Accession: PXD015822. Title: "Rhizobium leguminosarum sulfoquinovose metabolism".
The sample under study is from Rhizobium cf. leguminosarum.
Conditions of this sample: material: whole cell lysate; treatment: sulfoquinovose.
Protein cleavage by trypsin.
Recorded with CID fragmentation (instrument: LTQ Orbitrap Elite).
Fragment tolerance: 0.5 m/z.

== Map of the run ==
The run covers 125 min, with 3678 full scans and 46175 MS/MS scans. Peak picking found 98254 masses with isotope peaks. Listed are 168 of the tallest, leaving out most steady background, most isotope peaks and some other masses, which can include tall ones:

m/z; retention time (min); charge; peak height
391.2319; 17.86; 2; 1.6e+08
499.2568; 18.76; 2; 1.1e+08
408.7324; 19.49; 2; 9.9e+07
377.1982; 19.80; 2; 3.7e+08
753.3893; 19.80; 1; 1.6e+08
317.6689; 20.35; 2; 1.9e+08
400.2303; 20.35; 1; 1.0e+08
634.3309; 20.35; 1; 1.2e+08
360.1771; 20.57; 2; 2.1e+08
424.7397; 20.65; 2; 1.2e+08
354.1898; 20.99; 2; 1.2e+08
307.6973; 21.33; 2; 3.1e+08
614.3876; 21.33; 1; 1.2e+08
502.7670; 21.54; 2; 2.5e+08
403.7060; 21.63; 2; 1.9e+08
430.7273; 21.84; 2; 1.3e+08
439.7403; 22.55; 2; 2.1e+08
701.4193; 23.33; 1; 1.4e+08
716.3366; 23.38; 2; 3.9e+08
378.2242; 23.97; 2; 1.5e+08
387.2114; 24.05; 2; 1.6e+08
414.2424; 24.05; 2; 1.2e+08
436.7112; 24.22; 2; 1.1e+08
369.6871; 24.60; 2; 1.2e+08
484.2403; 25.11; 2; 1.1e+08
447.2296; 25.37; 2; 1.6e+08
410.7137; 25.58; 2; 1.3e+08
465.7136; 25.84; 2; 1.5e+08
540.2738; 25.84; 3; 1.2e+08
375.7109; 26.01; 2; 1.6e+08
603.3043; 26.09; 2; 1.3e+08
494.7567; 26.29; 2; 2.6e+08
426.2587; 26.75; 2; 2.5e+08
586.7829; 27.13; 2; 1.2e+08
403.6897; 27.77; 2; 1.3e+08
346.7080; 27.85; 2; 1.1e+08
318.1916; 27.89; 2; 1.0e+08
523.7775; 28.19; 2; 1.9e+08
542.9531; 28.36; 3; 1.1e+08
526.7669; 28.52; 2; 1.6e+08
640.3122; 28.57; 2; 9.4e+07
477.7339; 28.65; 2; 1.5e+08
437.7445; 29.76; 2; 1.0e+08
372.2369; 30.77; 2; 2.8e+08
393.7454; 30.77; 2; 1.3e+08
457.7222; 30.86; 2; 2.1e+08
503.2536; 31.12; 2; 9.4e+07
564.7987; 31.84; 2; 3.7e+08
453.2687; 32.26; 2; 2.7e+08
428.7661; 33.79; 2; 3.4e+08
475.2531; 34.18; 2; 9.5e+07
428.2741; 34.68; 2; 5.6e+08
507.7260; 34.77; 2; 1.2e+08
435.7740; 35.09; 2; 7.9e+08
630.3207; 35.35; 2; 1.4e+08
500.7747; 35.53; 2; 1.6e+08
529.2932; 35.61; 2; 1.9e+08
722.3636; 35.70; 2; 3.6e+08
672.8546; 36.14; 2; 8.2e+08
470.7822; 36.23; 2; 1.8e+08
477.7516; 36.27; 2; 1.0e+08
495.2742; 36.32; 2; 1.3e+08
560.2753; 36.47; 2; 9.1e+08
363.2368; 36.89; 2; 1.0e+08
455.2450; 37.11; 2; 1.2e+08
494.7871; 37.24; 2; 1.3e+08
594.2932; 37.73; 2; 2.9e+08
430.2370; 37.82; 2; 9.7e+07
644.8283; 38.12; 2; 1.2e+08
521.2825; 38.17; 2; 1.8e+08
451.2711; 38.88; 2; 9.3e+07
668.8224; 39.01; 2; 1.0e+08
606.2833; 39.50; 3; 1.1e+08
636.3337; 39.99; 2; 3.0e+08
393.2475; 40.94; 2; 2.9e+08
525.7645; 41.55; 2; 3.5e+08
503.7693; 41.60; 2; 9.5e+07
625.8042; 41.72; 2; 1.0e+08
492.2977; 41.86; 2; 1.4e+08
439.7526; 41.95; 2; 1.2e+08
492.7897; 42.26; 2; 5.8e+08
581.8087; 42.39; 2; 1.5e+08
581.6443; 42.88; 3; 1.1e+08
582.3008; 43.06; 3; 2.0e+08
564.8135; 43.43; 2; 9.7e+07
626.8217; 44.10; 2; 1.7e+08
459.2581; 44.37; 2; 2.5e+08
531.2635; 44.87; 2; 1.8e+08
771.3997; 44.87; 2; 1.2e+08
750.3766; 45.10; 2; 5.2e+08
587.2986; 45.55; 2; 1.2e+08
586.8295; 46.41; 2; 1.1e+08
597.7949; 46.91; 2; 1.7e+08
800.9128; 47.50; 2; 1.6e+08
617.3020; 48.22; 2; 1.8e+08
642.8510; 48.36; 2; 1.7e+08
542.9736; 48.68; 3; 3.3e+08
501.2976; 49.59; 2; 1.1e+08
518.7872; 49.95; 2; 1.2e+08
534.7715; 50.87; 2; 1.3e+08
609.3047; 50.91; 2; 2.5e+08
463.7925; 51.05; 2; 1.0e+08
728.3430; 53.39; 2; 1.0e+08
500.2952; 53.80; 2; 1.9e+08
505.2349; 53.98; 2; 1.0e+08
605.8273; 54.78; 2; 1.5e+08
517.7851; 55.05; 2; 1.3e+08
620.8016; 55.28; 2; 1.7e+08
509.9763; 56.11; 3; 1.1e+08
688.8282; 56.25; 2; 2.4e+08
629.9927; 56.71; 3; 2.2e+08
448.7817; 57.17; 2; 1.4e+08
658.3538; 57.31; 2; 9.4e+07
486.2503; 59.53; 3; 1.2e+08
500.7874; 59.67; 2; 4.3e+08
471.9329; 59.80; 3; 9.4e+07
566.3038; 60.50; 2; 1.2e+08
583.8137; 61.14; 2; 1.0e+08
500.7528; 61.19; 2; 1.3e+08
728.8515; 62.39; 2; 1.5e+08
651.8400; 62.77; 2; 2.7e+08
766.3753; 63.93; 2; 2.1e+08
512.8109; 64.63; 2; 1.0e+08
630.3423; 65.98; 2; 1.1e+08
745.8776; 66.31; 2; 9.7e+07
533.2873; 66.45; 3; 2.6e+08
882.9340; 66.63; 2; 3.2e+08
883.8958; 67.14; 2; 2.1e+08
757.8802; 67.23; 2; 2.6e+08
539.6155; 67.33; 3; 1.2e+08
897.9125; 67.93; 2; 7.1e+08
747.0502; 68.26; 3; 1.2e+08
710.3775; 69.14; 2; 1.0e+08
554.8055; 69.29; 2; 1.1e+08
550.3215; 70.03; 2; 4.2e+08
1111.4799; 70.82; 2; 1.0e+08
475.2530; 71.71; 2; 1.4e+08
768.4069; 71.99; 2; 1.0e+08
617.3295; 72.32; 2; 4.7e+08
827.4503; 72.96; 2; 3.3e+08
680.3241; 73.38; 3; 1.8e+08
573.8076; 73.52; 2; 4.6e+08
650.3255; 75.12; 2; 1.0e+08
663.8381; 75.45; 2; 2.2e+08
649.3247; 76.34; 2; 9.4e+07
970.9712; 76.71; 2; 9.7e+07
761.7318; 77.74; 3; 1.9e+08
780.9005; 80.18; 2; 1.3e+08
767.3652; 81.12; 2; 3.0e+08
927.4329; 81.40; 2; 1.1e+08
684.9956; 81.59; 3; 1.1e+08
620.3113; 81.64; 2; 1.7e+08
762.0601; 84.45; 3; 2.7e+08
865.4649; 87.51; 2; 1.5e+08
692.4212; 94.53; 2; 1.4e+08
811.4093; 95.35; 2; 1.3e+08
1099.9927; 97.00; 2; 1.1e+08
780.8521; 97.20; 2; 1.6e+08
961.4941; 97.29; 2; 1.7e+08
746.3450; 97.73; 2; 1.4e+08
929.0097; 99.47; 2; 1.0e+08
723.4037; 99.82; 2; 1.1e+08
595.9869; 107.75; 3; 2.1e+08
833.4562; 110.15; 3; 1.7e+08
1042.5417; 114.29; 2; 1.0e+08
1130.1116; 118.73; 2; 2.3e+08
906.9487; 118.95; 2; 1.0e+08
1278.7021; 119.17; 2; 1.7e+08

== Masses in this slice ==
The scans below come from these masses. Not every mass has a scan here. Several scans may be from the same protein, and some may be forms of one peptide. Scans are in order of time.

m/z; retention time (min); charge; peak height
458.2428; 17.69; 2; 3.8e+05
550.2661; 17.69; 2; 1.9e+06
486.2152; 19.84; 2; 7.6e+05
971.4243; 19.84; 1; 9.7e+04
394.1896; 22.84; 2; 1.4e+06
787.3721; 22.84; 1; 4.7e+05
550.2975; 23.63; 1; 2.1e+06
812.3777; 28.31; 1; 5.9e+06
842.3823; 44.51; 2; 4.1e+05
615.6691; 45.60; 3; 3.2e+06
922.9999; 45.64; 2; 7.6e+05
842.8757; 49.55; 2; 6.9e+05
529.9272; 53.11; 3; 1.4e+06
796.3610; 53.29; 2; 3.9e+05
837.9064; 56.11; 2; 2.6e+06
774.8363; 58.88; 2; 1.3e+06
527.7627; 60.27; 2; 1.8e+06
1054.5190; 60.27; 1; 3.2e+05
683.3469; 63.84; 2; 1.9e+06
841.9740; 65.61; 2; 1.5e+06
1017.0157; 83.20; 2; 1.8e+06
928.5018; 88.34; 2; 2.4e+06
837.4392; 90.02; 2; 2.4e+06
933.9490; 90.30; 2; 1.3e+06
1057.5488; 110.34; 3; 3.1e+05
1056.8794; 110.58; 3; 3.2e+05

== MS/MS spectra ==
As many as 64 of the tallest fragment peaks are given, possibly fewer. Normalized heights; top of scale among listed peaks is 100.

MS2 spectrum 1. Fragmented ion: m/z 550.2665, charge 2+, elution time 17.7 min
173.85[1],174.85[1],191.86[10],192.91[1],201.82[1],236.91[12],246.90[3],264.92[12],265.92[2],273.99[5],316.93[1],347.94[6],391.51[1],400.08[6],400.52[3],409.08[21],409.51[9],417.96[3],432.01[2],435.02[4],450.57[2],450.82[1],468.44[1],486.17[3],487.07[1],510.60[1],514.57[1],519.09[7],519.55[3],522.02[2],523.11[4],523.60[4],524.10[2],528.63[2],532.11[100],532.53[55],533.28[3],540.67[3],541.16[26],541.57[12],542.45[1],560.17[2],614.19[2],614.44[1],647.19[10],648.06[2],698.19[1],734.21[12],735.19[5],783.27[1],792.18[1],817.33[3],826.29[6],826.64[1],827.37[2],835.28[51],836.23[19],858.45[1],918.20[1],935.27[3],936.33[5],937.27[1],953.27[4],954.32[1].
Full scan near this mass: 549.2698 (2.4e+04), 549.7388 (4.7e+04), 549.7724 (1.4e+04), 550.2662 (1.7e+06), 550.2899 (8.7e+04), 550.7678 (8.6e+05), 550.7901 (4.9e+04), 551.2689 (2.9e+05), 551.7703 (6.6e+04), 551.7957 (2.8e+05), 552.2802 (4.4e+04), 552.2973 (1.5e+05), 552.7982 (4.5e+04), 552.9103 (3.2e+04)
Identified fragments: y4+ = 432.01 | y5+ +Q = 560.17 | y6+ +S = 647.19 | y7+ +S = 734.21 | y8+ +T = 835.28 | b2+ +YT = 264.92 | b9+ = 953.27 | y8-H2O+ = 817.33 | y8-H2O++ = 409.08 | b2-H2O+ = 246.90 | b3-H2O+ = 347.94 | b4-H2O+ = 435.02 | b5-NH3+ = 523.11 | b9-H2O+ = 935.27 | a2+ = 236.91 | a8+ = 826.29 | precursor-H2O++ = 541.16 | y6+ M+1 = 648.06 | y7+ M+1 = 735.19 | b9+ M+1 = 954.32
Best hit: YTTSSQDAVK (confidence 99%)

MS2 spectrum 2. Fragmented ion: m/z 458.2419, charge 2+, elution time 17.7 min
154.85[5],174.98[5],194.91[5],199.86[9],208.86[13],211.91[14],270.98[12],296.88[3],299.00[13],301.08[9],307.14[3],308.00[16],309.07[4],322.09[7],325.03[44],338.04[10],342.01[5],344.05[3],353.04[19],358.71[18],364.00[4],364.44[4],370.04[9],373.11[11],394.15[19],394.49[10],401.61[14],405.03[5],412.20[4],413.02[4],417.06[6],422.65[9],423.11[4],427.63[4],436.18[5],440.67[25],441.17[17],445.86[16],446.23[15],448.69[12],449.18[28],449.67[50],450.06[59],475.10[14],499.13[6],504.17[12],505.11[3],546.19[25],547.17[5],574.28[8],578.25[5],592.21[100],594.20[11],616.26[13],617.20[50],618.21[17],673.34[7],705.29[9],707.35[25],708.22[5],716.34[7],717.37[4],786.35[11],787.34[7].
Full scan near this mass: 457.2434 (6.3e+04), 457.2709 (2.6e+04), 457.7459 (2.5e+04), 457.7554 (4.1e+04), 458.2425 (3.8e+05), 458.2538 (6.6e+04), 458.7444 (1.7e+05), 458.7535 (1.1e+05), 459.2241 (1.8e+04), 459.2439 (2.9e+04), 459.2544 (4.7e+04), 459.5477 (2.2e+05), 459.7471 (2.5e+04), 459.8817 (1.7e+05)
Identified fragments: y1+ +R = 174.98 | y2+ +Y = 338.04 | y3+ +H = 475.10 | y4+ +A = 546.19 | y5+ +A = 617.20 | y6+ +V = 716.34 | y6++ = 358.71 | y7++ +A = 394.15 | b3+ +GAA = 199.86 | b4+ +V = 299.00 | b5+ +A = 370.04 | b6+ +A = 441.17 | b7+ +H = 578.25 | b6-H2O+ = 423.11 | precursor-H2O++ = 449.18 | precursor-NH3++ = 450.06 | y4+ M+1 = 547.17 | y5+ M+1 = 618.21 | y6+ M+1 = 717.37
Best hit: GAAVAAHYR (confidence 99%)

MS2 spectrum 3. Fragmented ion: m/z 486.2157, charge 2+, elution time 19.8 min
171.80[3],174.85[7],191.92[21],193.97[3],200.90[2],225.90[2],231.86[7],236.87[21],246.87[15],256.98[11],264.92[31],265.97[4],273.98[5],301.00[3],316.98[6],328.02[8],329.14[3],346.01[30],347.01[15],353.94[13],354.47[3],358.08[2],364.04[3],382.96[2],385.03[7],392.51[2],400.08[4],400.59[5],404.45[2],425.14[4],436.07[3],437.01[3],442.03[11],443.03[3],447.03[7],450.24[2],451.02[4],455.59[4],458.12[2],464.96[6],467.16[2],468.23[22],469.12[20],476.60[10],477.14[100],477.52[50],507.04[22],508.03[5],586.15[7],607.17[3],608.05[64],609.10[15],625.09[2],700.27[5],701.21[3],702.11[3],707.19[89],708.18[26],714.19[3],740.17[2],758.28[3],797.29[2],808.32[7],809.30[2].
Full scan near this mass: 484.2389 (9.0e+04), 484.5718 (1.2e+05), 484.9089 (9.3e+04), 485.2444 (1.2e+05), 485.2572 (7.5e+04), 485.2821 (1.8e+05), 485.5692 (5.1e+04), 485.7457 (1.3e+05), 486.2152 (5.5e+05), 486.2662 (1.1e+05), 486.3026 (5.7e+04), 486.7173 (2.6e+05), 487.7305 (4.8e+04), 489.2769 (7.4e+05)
Identified fragments: y3+ +N[Deamidated]GR = 347.01 | y4+ +C[Carbamidomethyl] = 507.04 | y5+ +T = 608.05 | y6+ +V = 707.19 | y6++ = 353.94 | b2+ +YT = 264.92 | b3+ +V = 364.04 | b5+ +TC[Carbamidomethyl] = 625.09 | b6+ +N[Deamidated] = 740.17 | b7+ +G = 797.29 | b2-H2O+ = 246.87 | b3-H2O+ = 346.01 | b4-H2O+ = 447.03 | b5-H2O+ = 607.17 | a2+ = 236.87 | precursor-H2O++ = 477.14 | y4+ M+1 = 508.03 | y5+ M+1 = 609.10 | y6+ M+1 = 708.18
Best hit: YTVTC[Carbamidomethyl]N[Deamidated]GR (confidence 99%)

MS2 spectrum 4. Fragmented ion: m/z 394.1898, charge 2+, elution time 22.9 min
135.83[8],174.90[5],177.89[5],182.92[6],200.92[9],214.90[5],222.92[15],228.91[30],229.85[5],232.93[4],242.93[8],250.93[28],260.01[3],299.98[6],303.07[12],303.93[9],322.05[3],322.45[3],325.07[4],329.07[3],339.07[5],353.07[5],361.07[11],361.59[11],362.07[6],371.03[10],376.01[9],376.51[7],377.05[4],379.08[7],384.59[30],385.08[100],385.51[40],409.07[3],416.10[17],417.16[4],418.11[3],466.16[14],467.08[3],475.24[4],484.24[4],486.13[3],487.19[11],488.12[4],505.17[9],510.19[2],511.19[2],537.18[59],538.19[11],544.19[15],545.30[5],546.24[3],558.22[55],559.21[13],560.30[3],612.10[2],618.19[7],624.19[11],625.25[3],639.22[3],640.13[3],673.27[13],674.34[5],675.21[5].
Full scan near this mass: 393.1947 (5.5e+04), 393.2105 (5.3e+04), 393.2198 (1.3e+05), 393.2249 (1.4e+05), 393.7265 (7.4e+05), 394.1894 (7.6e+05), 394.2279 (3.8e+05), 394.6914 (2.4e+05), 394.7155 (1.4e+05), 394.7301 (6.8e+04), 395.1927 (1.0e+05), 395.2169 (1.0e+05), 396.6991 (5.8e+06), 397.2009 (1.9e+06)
Identified fragments: y3+ +GFR = 379.08 | y5+ +AS = 537.18 | y6+ +S = 624.19 | b2+ +YS = 250.93 | b4+ +AS = 409.07 | y3-H2O+ = 361.07 | b2-H2O+ = 232.93 | a2+ = 222.92 | y4+ or b5+ = 466.16 | precursor-H2O++ = 385.08 | y5+ M+1 = 538.19 | y6+ M+1 = 625.25
Best hit: YSASGFR (confidence 95%)

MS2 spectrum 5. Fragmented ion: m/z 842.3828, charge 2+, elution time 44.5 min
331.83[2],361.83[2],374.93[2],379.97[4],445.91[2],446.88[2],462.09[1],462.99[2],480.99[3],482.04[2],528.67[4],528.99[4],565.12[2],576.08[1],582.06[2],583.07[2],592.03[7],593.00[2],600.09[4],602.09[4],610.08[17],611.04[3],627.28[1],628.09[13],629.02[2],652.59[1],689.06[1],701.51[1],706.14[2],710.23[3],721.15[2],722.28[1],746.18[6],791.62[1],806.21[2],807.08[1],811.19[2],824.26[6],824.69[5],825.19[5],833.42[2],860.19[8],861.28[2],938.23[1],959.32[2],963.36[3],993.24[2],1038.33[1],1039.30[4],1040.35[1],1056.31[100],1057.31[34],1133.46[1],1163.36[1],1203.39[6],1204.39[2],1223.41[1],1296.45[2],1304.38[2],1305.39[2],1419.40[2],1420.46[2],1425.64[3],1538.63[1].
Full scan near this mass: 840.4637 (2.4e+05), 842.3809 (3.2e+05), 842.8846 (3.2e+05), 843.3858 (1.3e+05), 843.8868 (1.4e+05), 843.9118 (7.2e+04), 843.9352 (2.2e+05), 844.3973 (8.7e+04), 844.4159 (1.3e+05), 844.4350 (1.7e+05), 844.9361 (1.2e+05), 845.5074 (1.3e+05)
Identified fragments: y7+ = 746.18 | y8+ +N = 860.19 | y10+ +PV = 1056.31 | y10++ = 528.67 | y11+ +F = 1203.39 | y11++ = 602.09 | y12+ +T = 1304.38 | y13++ +D = 710.23 | b3+ +TYD = 379.97 | b4+ +T = 480.99 | b5+ +F = 628.09 | b7+ +PV = 824.26 | b8+ +N = 938.23 | y10-NH3+ = 1039.30 | b5-H2O+ = 610.08 | a5+ = 600.09 | b5+ M+1 = 629.02 | y8+ M+1 = 861.28 | y10-NH3+ M+1 = 1040.35 | y10+ M+1 = 1057.31 | y11+ M+1 = 1204.39 | y12+ M+1 = 1305.39
Best hit: TYDTFPVNGNEAEAR (confidence 99%)

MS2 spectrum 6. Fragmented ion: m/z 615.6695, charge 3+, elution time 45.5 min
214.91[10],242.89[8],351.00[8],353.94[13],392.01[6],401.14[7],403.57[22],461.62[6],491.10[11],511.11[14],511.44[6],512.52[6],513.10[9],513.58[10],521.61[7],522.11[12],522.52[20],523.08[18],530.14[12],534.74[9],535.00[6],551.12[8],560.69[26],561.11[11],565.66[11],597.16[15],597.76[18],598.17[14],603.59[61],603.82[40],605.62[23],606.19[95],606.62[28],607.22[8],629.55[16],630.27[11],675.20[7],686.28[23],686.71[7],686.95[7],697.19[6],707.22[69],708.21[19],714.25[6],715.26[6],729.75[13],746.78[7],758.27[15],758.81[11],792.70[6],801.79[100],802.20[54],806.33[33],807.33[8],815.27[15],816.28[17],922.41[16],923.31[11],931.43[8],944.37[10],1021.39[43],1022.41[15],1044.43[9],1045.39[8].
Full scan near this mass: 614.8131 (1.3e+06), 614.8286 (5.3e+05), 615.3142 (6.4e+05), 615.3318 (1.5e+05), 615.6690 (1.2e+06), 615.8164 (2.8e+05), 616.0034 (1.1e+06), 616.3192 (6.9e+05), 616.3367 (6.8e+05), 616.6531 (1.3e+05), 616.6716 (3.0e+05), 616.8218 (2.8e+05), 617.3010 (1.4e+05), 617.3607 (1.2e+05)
Identified fragments: y4+ = 392.01 | y5+ +V = 491.10 | y6+ +D = 606.19 | y7+ +T = 707.22 | y8+ +V = 806.33 | y12++ = 565.66 | y13++ +K = 630.27 | y14++ +L = 686.28 | y15++ +S = 729.75 | y16++ +G = 758.27 | y17++ +S = 801.79 | y17+++ = 535.00 | b2+ +EI = 242.89 | b7+ = 715.26 | b7-H2O+ = 697.19 | b10-H2O+ = 922.41 | b10-H2O++ = 461.62 | b11-H2O++ = 511.44 | b12-H2O++ = 560.69 | b16-H2O++ = 746.78 | a2+ = 214.91 | y7+ M+1 = 708.21 | y8+ M+1 = 807.33 | b10-H2O+ M+1 = 923.31
Best hit: EISGSLKPGAVVTDVGSTK (confidence 99%)

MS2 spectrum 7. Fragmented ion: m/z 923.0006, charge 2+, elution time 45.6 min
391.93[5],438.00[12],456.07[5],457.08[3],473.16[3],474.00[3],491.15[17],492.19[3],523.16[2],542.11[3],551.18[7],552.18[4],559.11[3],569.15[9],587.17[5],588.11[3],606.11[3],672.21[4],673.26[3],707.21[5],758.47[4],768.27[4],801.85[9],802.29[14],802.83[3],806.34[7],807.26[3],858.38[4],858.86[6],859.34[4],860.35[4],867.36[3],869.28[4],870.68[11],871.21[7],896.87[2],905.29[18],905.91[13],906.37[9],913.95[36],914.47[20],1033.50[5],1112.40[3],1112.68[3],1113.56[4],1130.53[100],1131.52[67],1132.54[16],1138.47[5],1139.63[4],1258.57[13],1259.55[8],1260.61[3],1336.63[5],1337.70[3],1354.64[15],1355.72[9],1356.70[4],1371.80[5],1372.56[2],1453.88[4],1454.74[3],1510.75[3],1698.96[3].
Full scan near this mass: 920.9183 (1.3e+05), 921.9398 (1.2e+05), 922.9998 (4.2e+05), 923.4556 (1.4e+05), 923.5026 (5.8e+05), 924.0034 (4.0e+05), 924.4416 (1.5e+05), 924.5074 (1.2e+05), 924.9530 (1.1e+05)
Same neutral mass as scan 6, at another charge and at about the same time. The peaks in common include scan 6's y5+, y6+, y7+, y8+, y16++ and y17++.
Identified fragments: y5+ = 491.15 | y6+ +D = 606.11 | y7+ +T = 707.21 | y8+ +V = 806.34 | y9+ +V = 905.29 | y11+ +GA = 1033.50 | y12+ +P = 1130.53 | y13+ +K = 1258.57 | y14+ +L = 1371.80 | y16++ +GS = 758.47 | y17++ +S = 802.29 | y18++ +I = 858.38 | b6+ = 587.17 | b9+ +KPG = 869.28 | b12+ +AVV = 1138.47 | b14+ +TD = 1354.64 | b16+ +VG = 1510.75 | y5-H2O+ = 473.16 | y12-H2O+ = 1112.40 | y12-NH3+ = 1113.56 | b5-H2O+ = 456.07 | b6-H2O+ = 569.15 | b14-H2O+ = 1336.63 | a6+ = 559.11 | precursor-H2O++ = 913.95 | y5+ M+1 = 492.19 | y8+ M+1 = 807.26 | y12+ M+1 = 1131.52 | b12+ M+1 = 1139.63 | y13+ M+1 = 1259.55 | b14+ M+1 = 1355.72
Best hit: EISGSLKPGAVVTDVGSTK (confidence 99%)

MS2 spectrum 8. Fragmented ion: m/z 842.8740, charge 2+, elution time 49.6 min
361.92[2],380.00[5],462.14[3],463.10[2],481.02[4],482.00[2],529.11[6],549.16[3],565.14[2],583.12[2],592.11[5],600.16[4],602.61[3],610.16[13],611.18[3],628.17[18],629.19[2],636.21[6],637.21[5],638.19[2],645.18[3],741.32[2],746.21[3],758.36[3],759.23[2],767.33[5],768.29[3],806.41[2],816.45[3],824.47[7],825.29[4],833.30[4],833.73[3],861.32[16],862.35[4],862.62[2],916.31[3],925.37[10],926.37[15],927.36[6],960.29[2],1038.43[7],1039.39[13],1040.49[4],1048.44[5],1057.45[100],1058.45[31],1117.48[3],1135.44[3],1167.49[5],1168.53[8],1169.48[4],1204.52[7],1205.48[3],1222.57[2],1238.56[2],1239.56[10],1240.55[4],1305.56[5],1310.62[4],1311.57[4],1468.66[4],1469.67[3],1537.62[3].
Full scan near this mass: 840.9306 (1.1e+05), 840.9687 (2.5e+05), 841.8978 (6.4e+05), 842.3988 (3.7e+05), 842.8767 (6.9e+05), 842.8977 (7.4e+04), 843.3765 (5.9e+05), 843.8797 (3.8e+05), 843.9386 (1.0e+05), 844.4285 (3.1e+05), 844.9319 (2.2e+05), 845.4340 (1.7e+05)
Compared with scan 5, this peptide measures about 0.98 Da heavier. The peaks in common include that scan's b3+, b5+, b7+ and y7+.
Identified fragments: y7+ = 746.21 | y8+ +N[Deamidated] = 861.32 | y10+ +PV = 1057.45 | y11+ +F = 1204.52 | y12+ +T = 1305.56 | b3+ +TYD = 380.00 | b5+ +TF = 628.17 | b7+ +PV = 824.47 | b11+ = 1239.56 | b12+ +A = 1310.62 | y10-H2O+ = 1039.39 | b5-H2O+ = 610.16 | b7-H2O+ = 806.41 | a5+ = 600.16 | b5-H2O+ M+1 = 611.18 | b5+ M+1 = 629.19 | b7+ M+1 = 825.29 | y8+ M+1 = 862.35 | y10+ M+1 = 1058.45 | y11+ M+1 = 1205.48 | b11+ M+1 = 1240.55
Best hit: TYDTFPVN[Deamidated]GNEAEAR (confidence 95%)

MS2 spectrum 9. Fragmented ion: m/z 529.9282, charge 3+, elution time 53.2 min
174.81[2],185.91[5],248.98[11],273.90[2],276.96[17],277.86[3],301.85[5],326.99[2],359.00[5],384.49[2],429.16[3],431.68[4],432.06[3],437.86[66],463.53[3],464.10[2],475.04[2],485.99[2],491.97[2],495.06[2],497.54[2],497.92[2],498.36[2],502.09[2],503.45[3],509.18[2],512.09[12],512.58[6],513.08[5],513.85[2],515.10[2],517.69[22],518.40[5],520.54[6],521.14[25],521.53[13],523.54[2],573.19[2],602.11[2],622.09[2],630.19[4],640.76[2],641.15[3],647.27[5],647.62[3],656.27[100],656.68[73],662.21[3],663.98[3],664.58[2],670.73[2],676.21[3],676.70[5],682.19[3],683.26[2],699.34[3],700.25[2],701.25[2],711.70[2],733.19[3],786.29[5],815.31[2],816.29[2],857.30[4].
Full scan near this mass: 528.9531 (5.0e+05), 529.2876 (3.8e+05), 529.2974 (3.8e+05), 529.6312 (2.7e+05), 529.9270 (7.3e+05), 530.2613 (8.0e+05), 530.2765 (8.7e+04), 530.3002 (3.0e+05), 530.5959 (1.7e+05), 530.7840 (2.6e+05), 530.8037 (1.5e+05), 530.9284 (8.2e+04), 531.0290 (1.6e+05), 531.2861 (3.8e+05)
Identified fragments: y12++ = 656.27 | y12+++ = 437.86 | b2+ +FE = 276.96 | b10++ = 521.14 | a2+ = 248.98
Best hit: FEPWGHTAGGYIPR (confidence 30%); alternatively something else (confidence 70%)

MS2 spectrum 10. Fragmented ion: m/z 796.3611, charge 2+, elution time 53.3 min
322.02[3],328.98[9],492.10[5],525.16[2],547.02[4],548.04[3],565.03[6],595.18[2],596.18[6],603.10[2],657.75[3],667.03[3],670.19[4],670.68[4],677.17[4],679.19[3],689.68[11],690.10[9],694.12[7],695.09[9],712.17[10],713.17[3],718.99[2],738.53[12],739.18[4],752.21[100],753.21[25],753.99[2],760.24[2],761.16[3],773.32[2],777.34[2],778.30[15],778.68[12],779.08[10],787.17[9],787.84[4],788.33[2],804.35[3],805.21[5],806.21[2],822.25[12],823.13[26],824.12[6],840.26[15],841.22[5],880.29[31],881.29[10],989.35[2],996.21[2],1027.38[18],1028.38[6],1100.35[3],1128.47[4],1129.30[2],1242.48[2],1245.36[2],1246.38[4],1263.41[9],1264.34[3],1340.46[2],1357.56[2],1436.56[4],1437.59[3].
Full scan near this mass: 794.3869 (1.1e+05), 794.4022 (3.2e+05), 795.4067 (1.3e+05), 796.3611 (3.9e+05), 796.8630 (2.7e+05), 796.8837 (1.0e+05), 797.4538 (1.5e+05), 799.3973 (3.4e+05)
Identified fragments: y3+ +GPR = 328.98 | y4+ +Y = 492.10 | y6+ +PY = 752.21 | y7+ +Q = 880.29 | y8+ +F = 1027.38 | y9+ +T = 1128.47 | y10+ +N = 1242.48 | y11+ +D = 1357.56 | y11++ = 679.19 | b5+ = 565.03 | b6+ +F = 712.17 | b7+ +Q = 840.26 | b9+ +PY = 1100.35 | b10+ +Y = 1263.41 | y11-NH3+ = 1340.46 | b5-H2O+ = 547.02 | b6-H2O+ = 694.12 | b6-NH3+ = 695.09 | b7-H2O+ = 822.25 | b7-NH3+ = 823.13 | b10-H2O+ = 1245.36 | b10-NH3+ = 1246.38 | a3+ = 322.02 | precursor-H2O++ = 787.17 | b6+ M+1 = 713.17 | y6+ M+1 = 753.21 | b7-NH3+ M+1 = 824.12 | b7+ M+1 = 841.22 | y7+ M+1 = 881.29 | y8+ M+1 = 1028.38 | y9+ M+1 = 1129.30 | b10+ M+1 = 1264.34
Best hit: AYDNTFQPYYGPR (confidence 99%)

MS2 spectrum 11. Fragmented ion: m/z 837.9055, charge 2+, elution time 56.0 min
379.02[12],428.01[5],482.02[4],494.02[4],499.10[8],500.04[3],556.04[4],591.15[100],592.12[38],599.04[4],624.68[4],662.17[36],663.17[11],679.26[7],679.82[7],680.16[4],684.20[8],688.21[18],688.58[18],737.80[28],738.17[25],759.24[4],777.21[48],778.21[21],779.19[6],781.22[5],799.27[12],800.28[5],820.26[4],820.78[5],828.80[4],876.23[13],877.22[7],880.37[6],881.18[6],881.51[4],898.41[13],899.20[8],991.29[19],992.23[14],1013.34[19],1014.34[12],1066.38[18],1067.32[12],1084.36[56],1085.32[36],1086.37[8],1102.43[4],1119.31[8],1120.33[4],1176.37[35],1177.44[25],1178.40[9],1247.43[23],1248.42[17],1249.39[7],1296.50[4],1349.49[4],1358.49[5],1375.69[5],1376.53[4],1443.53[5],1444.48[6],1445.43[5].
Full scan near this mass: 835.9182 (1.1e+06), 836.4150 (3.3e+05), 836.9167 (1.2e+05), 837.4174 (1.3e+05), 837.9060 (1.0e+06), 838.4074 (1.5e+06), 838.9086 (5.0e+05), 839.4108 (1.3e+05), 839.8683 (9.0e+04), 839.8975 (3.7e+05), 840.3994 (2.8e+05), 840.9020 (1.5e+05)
Identified fragments: y3+ +FGR = 379.02 | y4+ +D = 494.02 | y5+ +P = 591.15 | y6+ +A = 662.17 | y7+ +D = 777.21 | y8+ +V = 876.23 | y9+ +D = 991.29 | y10+ +Q = 1119.31 | y11+ +G = 1176.37 | y12+ +A = 1247.43 | y13++ +Q = 688.21 | y14++ +V = 737.80 | b4+ = 428.01 | b5+ +A = 499.10 | b6+ +G = 556.04 | b7+ +Q = 684.20 | b8+ +D = 799.27 | b9+ +V = 898.41 | b10+ +D = 1013.34 | b11+ +A = 1084.36 | b13+ +PD = 1296.50 | b14+ +F = 1443.53 | y7-H2O+ = 759.24 | y10-NH3+ = 1102.43 | y13-NH3+ = 1358.49 | b5-NH3+ = 482.02 | b8-H2O+ = 781.22 | b9-H2O+ = 880.37 | b11-H2O+ = 1066.38 | precursor-H2O++ = 828.80 | b5+ M+1 = 500.04 | y5+ M+1 = 592.12 | y6+ M+1 = 663.17 | y7+ M+1 = 778.21 | b8+ M+1 = 800.28 | y8+ M+1 = 877.22 | y9+ M+1 = 992.23 | b10+ M+1 = 1014.34 | b11+ M+1 = 1085.32 | y10+ M+1 = 1120.33 | y11+ M+1 = 1177.44 | y12+ M+1 = 1248.42
Best hit: SIVQAGQDVDAPDFGR (confidence 99%)

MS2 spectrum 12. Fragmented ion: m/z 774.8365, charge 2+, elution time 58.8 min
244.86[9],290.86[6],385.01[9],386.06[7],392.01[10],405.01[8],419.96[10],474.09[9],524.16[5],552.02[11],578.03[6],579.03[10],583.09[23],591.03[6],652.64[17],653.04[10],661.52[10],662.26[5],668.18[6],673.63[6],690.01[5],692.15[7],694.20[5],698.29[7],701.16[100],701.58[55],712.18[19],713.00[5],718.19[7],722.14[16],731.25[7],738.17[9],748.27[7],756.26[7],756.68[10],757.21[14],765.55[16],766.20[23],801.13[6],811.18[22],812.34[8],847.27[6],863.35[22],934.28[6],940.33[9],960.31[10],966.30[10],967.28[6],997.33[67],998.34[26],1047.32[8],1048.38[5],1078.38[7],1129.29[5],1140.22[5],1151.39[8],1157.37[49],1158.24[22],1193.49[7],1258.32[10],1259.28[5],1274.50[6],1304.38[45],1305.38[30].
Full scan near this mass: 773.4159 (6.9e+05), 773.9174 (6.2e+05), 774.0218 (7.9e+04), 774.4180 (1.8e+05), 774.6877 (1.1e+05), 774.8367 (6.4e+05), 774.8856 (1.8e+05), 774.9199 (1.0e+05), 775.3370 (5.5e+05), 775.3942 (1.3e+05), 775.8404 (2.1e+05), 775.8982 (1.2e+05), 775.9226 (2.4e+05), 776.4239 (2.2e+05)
Identified fragments: y4+ = 419.96 | y5+ +Y = 583.09 | y6+ +E = 712.18 | y7+ +V = 811.18 | y8+ +E = 940.33 | y9+ +G = 997.33 | y10+ +C[Carbamidomethyl] = 1157.37 | y10++ = 579.03 | y11+ +F = 1304.38 | y11++ = 652.64 | y12++ +P = 701.16 | b2+ +FP = 244.86 | b3+ +F = 392.01 | b4+ +C[Carbamidomethyl] = 552.02 | b6+ +GE = 738.17 | b8+ +VE = 966.30 | b9+ +Y = 1129.29 | b10+ +E = 1258.32 | y6-H2O+ = 694.20 | y10-NH3+ = 1140.22 | y12-H2O++ = 692.15 | b5-H2O+ = 591.03 | a4+ = 524.16 | precursor-H2O++ = 765.55 | y6+ M+1 = 713.00 | y7+ M+1 = 812.34 | b8+ M+1 = 967.28 | y9+ M+1 = 998.34 | y10+ M+1 = 1158.24 | b10+ M+1 = 1259.28 | y11+ M+1 = 1305.38
Best hit: FPFC[Carbamidomethyl]GEVEYEGSK (confidence 99%)

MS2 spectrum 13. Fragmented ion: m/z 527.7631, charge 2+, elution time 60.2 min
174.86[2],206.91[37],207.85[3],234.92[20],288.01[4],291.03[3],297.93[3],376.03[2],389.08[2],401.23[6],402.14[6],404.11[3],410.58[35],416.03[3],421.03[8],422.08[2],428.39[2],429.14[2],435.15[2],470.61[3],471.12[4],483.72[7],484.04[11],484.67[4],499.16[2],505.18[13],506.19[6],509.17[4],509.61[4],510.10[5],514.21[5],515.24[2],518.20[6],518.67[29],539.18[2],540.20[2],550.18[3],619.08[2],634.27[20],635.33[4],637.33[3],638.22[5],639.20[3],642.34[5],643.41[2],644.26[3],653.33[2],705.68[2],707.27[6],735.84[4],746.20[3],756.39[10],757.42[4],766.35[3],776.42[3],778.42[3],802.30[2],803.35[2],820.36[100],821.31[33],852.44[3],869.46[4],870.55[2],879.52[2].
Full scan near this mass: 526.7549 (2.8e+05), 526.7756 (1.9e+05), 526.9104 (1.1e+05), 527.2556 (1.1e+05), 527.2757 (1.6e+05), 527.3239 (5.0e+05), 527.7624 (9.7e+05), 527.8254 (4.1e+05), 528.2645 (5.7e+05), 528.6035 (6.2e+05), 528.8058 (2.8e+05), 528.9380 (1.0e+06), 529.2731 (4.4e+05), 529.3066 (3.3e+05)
Identified fragments: y3+ +GSK = 291.03 | y5+ +TL = 505.18 | y6+ +E = 634.27 | y7+ +W = 820.36 | y7++ = 410.58 | y8++ +F = 484.04 | b2+ +SF = 234.92 | b3+ +W = 421.03 | b4+ +E = 550.18 | y7-H2O+ = 802.30 | b6-H2O+ = 746.20 | a2+ = 206.91 | precursor-H2O++ = 518.67 | b3+ M+1 = 422.08 | y5+ M+1 = 506.19 | y6+ M+1 = 635.33
Best hit: SFWETLGSK (confidence 99%)

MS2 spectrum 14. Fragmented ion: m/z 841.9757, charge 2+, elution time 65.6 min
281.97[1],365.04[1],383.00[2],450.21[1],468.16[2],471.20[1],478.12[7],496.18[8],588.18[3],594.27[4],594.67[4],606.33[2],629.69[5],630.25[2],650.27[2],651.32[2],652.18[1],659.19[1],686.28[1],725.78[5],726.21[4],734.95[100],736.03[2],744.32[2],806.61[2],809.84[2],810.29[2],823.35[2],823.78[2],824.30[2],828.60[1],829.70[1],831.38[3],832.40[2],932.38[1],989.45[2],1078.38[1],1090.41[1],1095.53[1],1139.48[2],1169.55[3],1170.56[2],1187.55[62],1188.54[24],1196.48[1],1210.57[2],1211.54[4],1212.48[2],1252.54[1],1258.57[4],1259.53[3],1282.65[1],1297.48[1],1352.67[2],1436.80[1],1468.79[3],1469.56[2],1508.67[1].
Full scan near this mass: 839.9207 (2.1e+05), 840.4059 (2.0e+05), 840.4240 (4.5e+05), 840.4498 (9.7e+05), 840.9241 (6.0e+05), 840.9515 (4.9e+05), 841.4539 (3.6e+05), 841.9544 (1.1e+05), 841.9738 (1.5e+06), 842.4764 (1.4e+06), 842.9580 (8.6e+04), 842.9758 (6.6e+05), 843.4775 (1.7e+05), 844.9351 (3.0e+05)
Identified fragments: y6+ = 588.18 | y8+ +GV = 744.32 | y9+ +S = 831.38 | y13+ = 1187.55 | y13++ = 594.27 | y14+ +A = 1258.57 | y14++ = 629.69 | y16+ +PL = 1468.79 | y16++ = 734.95 | b5+ = 496.18 | b12+ = 1095.53 | b15+ +SVA = 1352.67 | y13-H2O+ = 1169.55 | y16-H2O++ = 725.78 | b5-H2O+ = 478.12 | a5+ = 468.16 | a9+ = 824.30 | y9+ M+1 = 832.40 | y13+ M+1 = 1188.54 | y14+ M+1 = 1259.53
Best hit: TLPLAPTGTSGVSVAGVR (confidence 99%)

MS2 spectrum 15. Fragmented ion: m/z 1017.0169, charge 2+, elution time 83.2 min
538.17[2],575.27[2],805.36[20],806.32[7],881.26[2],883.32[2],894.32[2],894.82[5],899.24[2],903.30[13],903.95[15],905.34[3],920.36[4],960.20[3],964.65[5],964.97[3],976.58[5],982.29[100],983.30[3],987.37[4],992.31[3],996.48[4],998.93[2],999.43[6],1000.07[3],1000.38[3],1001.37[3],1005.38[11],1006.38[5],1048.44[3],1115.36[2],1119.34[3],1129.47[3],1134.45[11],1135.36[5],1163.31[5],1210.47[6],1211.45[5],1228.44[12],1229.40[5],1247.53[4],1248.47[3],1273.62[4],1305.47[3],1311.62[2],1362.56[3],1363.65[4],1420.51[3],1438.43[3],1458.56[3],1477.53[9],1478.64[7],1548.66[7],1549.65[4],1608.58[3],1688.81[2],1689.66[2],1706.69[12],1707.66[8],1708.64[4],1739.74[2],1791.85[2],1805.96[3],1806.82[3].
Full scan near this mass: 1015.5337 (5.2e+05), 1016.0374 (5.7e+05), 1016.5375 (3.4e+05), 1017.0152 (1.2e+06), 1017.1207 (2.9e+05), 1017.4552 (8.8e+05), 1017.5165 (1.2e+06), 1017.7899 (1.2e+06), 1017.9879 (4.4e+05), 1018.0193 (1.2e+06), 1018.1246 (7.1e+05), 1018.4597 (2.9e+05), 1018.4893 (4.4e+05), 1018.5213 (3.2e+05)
Identified fragments: y5+ = 575.27 | y7+ +TE = 805.36 | y9+ +TV = 1005.38 | y10+ +E = 1134.45 | y11+ +L = 1247.53 | y12+ +D = 1362.56 | y13+ +D = 1477.53 | y14+ +A = 1548.66 | y16+ +GT = 1706.69 | y17++ +V = 903.30 | b9+ = 899.24 | b11+ +ET = 1129.47 | b12+ +V = 1228.44 | b14+ +TE = 1458.56 | y9-H2O+ = 987.37 | b6-H2O+ = 538.17 | b9-H2O+ = 881.26 | b12-H2O+ = 1210.47 | b13-H2O+ = 1311.62 | y7+ M+1 = 806.32 | y9+ M+1 = 1006.38 | y10+ M+1 = 1135.36 | b12+ M+1 = 1229.40 | y11+ M+1 = 1248.47 | y13+ M+1 = 1478.64 | y14+ M+1 = 1549.65 | y16+ M+1 = 1707.66
Best hit: NIVGTADDLETVTESEVIK (confidence 99%)

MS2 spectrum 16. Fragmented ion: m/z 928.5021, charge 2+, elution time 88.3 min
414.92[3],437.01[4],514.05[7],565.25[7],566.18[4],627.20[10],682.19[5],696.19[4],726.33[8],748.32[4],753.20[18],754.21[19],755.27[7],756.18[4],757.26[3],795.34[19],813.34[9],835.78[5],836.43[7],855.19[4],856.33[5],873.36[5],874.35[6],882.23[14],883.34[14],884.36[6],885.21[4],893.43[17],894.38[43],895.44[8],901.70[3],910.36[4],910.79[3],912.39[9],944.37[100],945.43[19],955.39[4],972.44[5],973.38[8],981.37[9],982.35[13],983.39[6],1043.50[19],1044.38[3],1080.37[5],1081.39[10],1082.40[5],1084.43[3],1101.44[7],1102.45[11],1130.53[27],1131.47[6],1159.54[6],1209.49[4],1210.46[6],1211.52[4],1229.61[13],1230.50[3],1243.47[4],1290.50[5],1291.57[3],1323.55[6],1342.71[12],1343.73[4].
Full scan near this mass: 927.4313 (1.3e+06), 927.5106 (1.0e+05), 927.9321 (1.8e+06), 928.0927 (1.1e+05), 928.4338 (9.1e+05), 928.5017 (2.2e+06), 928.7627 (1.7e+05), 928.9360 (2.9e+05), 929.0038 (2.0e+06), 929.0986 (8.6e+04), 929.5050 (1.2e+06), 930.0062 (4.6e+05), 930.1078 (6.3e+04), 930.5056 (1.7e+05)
Identified fragments: y8+ = 748.32 | y10+ +PV = 944.37 | y11+ +V = 1043.50 | y12+ +S = 1130.53 | y13+ +V = 1229.61 | y14+ +I = 1342.71 | b6+ = 627.20 | b7+ +V = 726.33 | b8+ +S = 813.34 | b9+ +V = 912.39 | b14+ = 1323.55 | b8-H2O+ = 795.34 | b9-H2O+ = 894.38 | b9-H2O+ M+1 = 895.44 | y10+ M+1 = 945.43 | y11+ M+1 = 1044.38 | y12+ M+1 = 1131.47 | y13+ M+1 = 1230.50 | y14+ M+1 = 1343.73
Best hit: DADLVIVSVPVGASESVAK (confidence 99%)

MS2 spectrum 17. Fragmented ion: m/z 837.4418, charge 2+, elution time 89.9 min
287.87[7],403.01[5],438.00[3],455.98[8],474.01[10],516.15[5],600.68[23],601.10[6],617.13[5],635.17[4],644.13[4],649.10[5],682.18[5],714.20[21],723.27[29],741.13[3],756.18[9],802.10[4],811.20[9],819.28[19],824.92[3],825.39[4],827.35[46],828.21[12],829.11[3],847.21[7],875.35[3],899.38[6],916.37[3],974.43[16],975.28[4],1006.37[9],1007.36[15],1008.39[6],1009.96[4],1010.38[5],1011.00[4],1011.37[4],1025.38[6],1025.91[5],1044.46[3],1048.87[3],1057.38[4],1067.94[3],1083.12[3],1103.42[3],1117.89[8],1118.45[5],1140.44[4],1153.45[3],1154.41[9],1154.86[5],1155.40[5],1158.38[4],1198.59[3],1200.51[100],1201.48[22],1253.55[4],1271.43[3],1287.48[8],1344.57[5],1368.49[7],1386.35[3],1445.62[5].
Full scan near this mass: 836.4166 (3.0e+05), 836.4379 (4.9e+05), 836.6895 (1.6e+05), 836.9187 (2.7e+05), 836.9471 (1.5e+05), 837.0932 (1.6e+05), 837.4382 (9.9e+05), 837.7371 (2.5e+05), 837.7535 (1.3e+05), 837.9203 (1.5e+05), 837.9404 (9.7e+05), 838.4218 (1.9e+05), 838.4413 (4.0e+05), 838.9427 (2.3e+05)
Identified fragments: y3+ +DLR = 403.01 | y4+ +L = 516.15 | y5+ +T = 617.13 | y7+ +PL = 827.35 | y8+ +F = 974.43 | y9+ +E = 1103.42 | y10+ +P = 1200.51 | y10++ = 600.68 | y11+ +S = 1287.48 | y12+ +G = 1344.57 | y13+ +T = 1445.62 | y13++ = 723.27 | b5+ = 474.01 | b8+ +PEF = 847.21 | b10+ +PL = 1057.38 | b11+ +T = 1158.38 | b12+ +L = 1271.43 | y13-H2O++ = 714.20 | b5-H2O+ = 455.98 | b7-H2O+ = 682.18 | b11-H2O+ = 1140.44 | b12-H2O+ = 1253.55 | b13-H2O+ = 1368.49 | a8+ = 819.28 | a9+ = 916.37 | y8+ M+1 = 975.28 | y10+ M+1 = 1201.48
Best hit: VETGSPEFPLTLDLR (confidence 99%)

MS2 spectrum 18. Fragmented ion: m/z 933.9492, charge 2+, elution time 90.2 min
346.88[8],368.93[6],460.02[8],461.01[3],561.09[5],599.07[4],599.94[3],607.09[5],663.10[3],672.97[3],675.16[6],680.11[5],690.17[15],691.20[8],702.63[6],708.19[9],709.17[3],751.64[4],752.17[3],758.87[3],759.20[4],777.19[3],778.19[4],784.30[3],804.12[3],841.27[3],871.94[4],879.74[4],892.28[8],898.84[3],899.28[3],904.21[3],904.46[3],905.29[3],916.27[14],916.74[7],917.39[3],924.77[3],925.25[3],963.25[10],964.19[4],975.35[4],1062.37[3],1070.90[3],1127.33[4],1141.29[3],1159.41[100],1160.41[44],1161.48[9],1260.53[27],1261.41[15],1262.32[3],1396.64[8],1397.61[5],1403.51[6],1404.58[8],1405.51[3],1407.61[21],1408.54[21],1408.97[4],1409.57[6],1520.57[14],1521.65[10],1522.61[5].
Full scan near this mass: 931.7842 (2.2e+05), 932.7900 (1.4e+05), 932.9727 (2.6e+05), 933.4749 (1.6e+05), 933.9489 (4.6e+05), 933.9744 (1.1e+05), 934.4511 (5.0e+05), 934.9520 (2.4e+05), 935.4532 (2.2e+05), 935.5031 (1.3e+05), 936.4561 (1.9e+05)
Identified fragments: y5+ = 561.09 | y8+ +DTD = 892.28 | y9+ +A = 963.25 | y11+ +PV = 1159.41 | y12+ +T = 1260.53 | y13+ +F = 1407.61 | y14+ +I = 1520.57 | b2+ +WC[Carbamidomethyl] = 346.88 | b3+ +I = 460.02 | b4+ +F = 607.09 | b5+ +T = 708.19 | b7+ +PV = 904.21 | b8+ +A = 975.35 | y7-H2O+ = 759.20 | y11-H2O+ = 1141.29 | b5-H2O+ = 690.17 | a5+ = 680.11 | precursor-H2O++ = 924.77 | b3+ M+1 = 461.01 | b5-H2O+ M+1 = 691.20 | b5+ M+1 = 709.17 | y9+ M+1 = 964.19 | y11+ M+1 = 1160.41 | y12+ M+1 = 1261.41 | y13+ M+1 = 1408.54 | y14+ M+1 = 1521.65
Best hit: WC[Carbamidomethyl]IFTPVADTDETALK (confidence 99%)

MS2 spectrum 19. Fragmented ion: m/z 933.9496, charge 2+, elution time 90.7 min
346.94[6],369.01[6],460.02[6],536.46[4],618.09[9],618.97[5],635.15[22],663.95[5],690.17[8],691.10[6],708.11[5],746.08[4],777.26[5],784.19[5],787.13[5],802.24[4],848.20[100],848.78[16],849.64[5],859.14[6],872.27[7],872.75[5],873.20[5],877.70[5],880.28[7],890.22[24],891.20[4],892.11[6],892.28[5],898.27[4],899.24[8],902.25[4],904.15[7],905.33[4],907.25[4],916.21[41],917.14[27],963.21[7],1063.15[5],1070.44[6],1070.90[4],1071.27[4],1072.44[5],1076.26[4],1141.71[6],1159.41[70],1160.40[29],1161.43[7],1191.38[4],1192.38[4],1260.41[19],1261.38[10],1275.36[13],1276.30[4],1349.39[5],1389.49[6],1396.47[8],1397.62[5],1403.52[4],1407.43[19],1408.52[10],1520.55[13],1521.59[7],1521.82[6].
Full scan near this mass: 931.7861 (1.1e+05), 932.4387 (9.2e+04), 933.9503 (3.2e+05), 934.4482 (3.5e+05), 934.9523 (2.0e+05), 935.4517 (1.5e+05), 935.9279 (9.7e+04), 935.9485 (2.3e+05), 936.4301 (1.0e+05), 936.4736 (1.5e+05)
Same precursor as scan 18. Shared peaks include scan 18's b5+, b7+, y8+, y9+, y11+, y12+, y13+ and y14+.
Identified fragments: y8+ = 892.28 | y9+ +A = 963.21 | y11+ +PV = 1159.41 | y12+ +T = 1260.41 | y13+ +F = 1407.43 | y14+ +I = 1520.55 | b2+ +WC[Carbamidomethyl] = 346.94 | b3+ +I = 460.02 | b5+ +FT = 708.11 | b7+ +PV = 904.15 | b10+ +ADT = 1191.38 | y13-H2O+ = 1389.49 | b5-H2O+ = 690.17 | b6-H2O+ = 787.13 | b7+ M+1 = 905.33 | y11+ M+1 = 1160.40 | y12+ M+1 = 1261.38 | y13+ M+1 = 1408.52 | y14+ M+1 = 1521.59
Best hit: WC[Carbamidomethyl]IFTPVADTDETALK (confidence 99%)

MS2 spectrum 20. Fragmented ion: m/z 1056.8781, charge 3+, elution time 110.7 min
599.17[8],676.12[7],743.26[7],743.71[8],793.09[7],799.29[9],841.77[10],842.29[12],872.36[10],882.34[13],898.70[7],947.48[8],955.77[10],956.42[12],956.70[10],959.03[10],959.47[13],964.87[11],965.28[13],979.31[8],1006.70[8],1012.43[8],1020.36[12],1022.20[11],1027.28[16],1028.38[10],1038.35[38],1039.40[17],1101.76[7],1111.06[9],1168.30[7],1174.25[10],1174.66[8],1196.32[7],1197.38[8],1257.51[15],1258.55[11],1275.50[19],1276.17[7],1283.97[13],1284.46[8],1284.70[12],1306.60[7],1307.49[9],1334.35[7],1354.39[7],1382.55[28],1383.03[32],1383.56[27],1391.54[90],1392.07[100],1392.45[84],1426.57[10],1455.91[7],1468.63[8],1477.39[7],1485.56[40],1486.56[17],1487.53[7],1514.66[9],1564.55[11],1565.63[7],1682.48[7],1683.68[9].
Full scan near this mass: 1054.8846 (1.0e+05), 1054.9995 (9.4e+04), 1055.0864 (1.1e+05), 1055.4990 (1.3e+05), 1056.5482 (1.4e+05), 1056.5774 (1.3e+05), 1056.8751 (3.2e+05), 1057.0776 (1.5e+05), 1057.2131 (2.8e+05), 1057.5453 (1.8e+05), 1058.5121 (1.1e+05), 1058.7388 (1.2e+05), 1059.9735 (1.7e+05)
Identified fragments: y6+ = 799.29 | y8+ +DI = 1027.28 | y9+ +F = 1174.25 | y10+ +T = 1275.50 | y12+ +PL = 1485.56 | y12++ = 743.26 | y16++ = 956.42 | y17++ +L = 1012.43 | y19++ +PV = 1111.06 | y23++ = 1307.49 | y23+++ = 872.36 | y25++ +PA = 1392.07 | y26++ +Q = 1455.91 | y12-NH3+ = 1468.63 | y14-NH3+ = 1683.68 | b16++ or y14-H2O++ = 841.77 | y25-H2O++ or y25-NH3++ = 1383.03 | y12+ M+1 = 1486.56
Best hit: AWQPASGLHPVLPINTPLTFDIYDTWSK picked at isotope +1 (confidence 85%); alternatively something else (confidence 15%)

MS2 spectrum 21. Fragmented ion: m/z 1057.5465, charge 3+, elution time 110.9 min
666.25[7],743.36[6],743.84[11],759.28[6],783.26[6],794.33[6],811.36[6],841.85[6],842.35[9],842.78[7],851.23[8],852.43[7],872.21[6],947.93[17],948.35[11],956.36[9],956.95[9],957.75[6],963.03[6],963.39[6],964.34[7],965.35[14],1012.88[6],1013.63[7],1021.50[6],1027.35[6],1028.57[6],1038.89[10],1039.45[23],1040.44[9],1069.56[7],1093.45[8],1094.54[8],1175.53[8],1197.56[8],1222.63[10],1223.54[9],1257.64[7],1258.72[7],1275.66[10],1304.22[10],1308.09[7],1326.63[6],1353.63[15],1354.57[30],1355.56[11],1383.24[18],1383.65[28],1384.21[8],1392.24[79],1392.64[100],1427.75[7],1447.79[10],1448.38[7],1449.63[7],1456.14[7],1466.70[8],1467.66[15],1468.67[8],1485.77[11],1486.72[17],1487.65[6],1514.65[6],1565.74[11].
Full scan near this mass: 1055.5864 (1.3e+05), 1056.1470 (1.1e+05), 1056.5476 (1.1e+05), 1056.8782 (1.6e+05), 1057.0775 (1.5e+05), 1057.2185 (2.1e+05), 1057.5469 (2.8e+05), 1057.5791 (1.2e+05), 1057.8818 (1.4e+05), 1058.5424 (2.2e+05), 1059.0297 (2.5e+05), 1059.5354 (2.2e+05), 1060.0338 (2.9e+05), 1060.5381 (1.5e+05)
Identified fragments: y10+ = 1275.66 | y12+ +PL = 1485.77 | y12++ = 743.36 | y14++ +N[Deamidated]T = 851.23 | y16++ +PI = 956.36 | y17++ +L = 1012.88 | y23++ = 1308.09 | y25++ +PA = 1392.64 | y26++ +Q = 1456.14 | b8+ = 811.36 | b9+ +H = 948.35 | b12+ +PVL = 1257.64 | b13+ +P = 1354.57 | y25-H2O++ = 1383.24 | b16++ or y14-H2O++ = 842.35 | b14+ or y12-H2O+ = 1467.66 | b13+ M+1 = 1355.56
Best hit: AWQPASGLHPVLPIN[Deamidated]TPLTFDIYDTWSK picked at isotope +2 (confidence 80%); alternatively AWQPASGLHPVLPINTPLTFDIYDTWSK picked at isotope +3 (confidence 10%); alternatively something else (confidence 10%)

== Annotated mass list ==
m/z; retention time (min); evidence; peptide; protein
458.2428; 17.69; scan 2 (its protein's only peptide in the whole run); GAAVAAHYR; otsB (rests on one peptide)
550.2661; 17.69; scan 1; YTTSSQDAVK; prephenate dehydrogenase (A0A7Y2R8D9)
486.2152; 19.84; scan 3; YTVTC[Carbamidomethyl]N[Deamidated]GR; Transglutaminase family protein (A0A7Y2R1D3)
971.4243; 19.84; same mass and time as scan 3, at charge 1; YTVTC[Carbamidomethyl]N[Deamidated]GR; Transglutaminase family protein (A0A7Y2R1D3)
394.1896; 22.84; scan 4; YSASGFR; prephenate dehydrogenase (A0A7Y2R8D9)
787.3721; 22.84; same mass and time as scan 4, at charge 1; YSASGFR; prephenate dehydrogenase (A0A7Y2R8D9)
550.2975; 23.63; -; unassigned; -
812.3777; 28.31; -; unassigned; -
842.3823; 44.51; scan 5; TYDTFPVNGNEAEAR; Transglutaminase family protein (A0A7Y2R1D3)
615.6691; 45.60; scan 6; EISGSLKPGAVVTDVGSTK; prephenate dehydrogenase (A0A7Y2R8D9)
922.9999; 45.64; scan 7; EISGSLKPGAVVTDVGSTK; prephenate dehydrogenase (A0A7Y2R8D9)
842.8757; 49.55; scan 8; TYDTFPVN[Deamidated]GNEAEAR; Transglutaminase family protein (A0A7Y2R1D3)
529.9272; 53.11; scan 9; FEPWGHTAGGYIPR (only a guess); Transglutaminase family protein (A0A7Y2R1D3), if the peptide is right
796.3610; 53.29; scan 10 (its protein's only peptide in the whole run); AYDNTFQPYYGPR; Lectin-like protein BA14k (A0A1L3ZAN3) (rests on one peptide)
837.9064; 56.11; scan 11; SIVQAGQDVDAPDFGR; prephenate dehydrogenase (A0A7Y2R8D9)
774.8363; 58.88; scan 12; FPFC[Carbamidomethyl]GEVEYEGSK; Transglutaminase family protein (A0A7Y2R1D3)
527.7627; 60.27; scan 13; SFWETLGSK; prephenate dehydrogenase (A0A7Y2R8D9)
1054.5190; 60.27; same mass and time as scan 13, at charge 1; SFWETLGSK; prephenate dehydrogenase (A0A7Y2R8D9)
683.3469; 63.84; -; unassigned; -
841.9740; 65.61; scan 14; TLPLAPTGTSGVSVAGVR; Transglutaminase family protein (A0A7Y2R1D3)
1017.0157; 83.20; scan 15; NIVGTADDLETVTESEVIK; prephenate dehydrogenase (A0A7Y2R8D9)
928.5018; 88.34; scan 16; DADLVIVSVPVGASESVAK; prephenate dehydrogenase (A0A7Y2R8D9)
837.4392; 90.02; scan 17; VETGSPEFPLTLDLR; Transglutaminase family protein (A0A7Y2R1D3)
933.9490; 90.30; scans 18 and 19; WC[Carbamidomethyl]IFTPVADTDETALK; prephenate dehydrogenase (A0A7Y2R8D9)
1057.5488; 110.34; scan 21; AWQPASGLHPVLPIN[Deamidated]TPLTFDIYDTWSK picked at isotope +2 (uncertain); Transglutaminase family protein (A0A7Y2R1D3)
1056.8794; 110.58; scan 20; AWQPASGLHPVLPINTPLTFDIYDTWSK picked at isotope +1; Transglutaminase family protein (A0A7Y2R1D3)

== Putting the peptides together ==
- Scans 1, 4, 6, 7, 11, 13, 15, 16, 18 and 19: 8 peptides of prephenate dehydrogenase (HLI17_23725, A0A7Y2R8D9, Rhizobium laguerreae). These scans cover residues 55-102, 145-160, 164-172, 198-223 and 286-301 of its 307 residues.
- Scans 3, 5, 8, 12, 14, 17, 20 and 21: 6 peptides of Transglutaminase family protein (HLI17_04460, A0A7Y2R1D3, Rhizobium laguerreae). These scans cover residues 927-939, 984-1009, 1012-1039, 1056-1070 and 1089-1103 of its 1108 residues. Scan 9 may belong here too.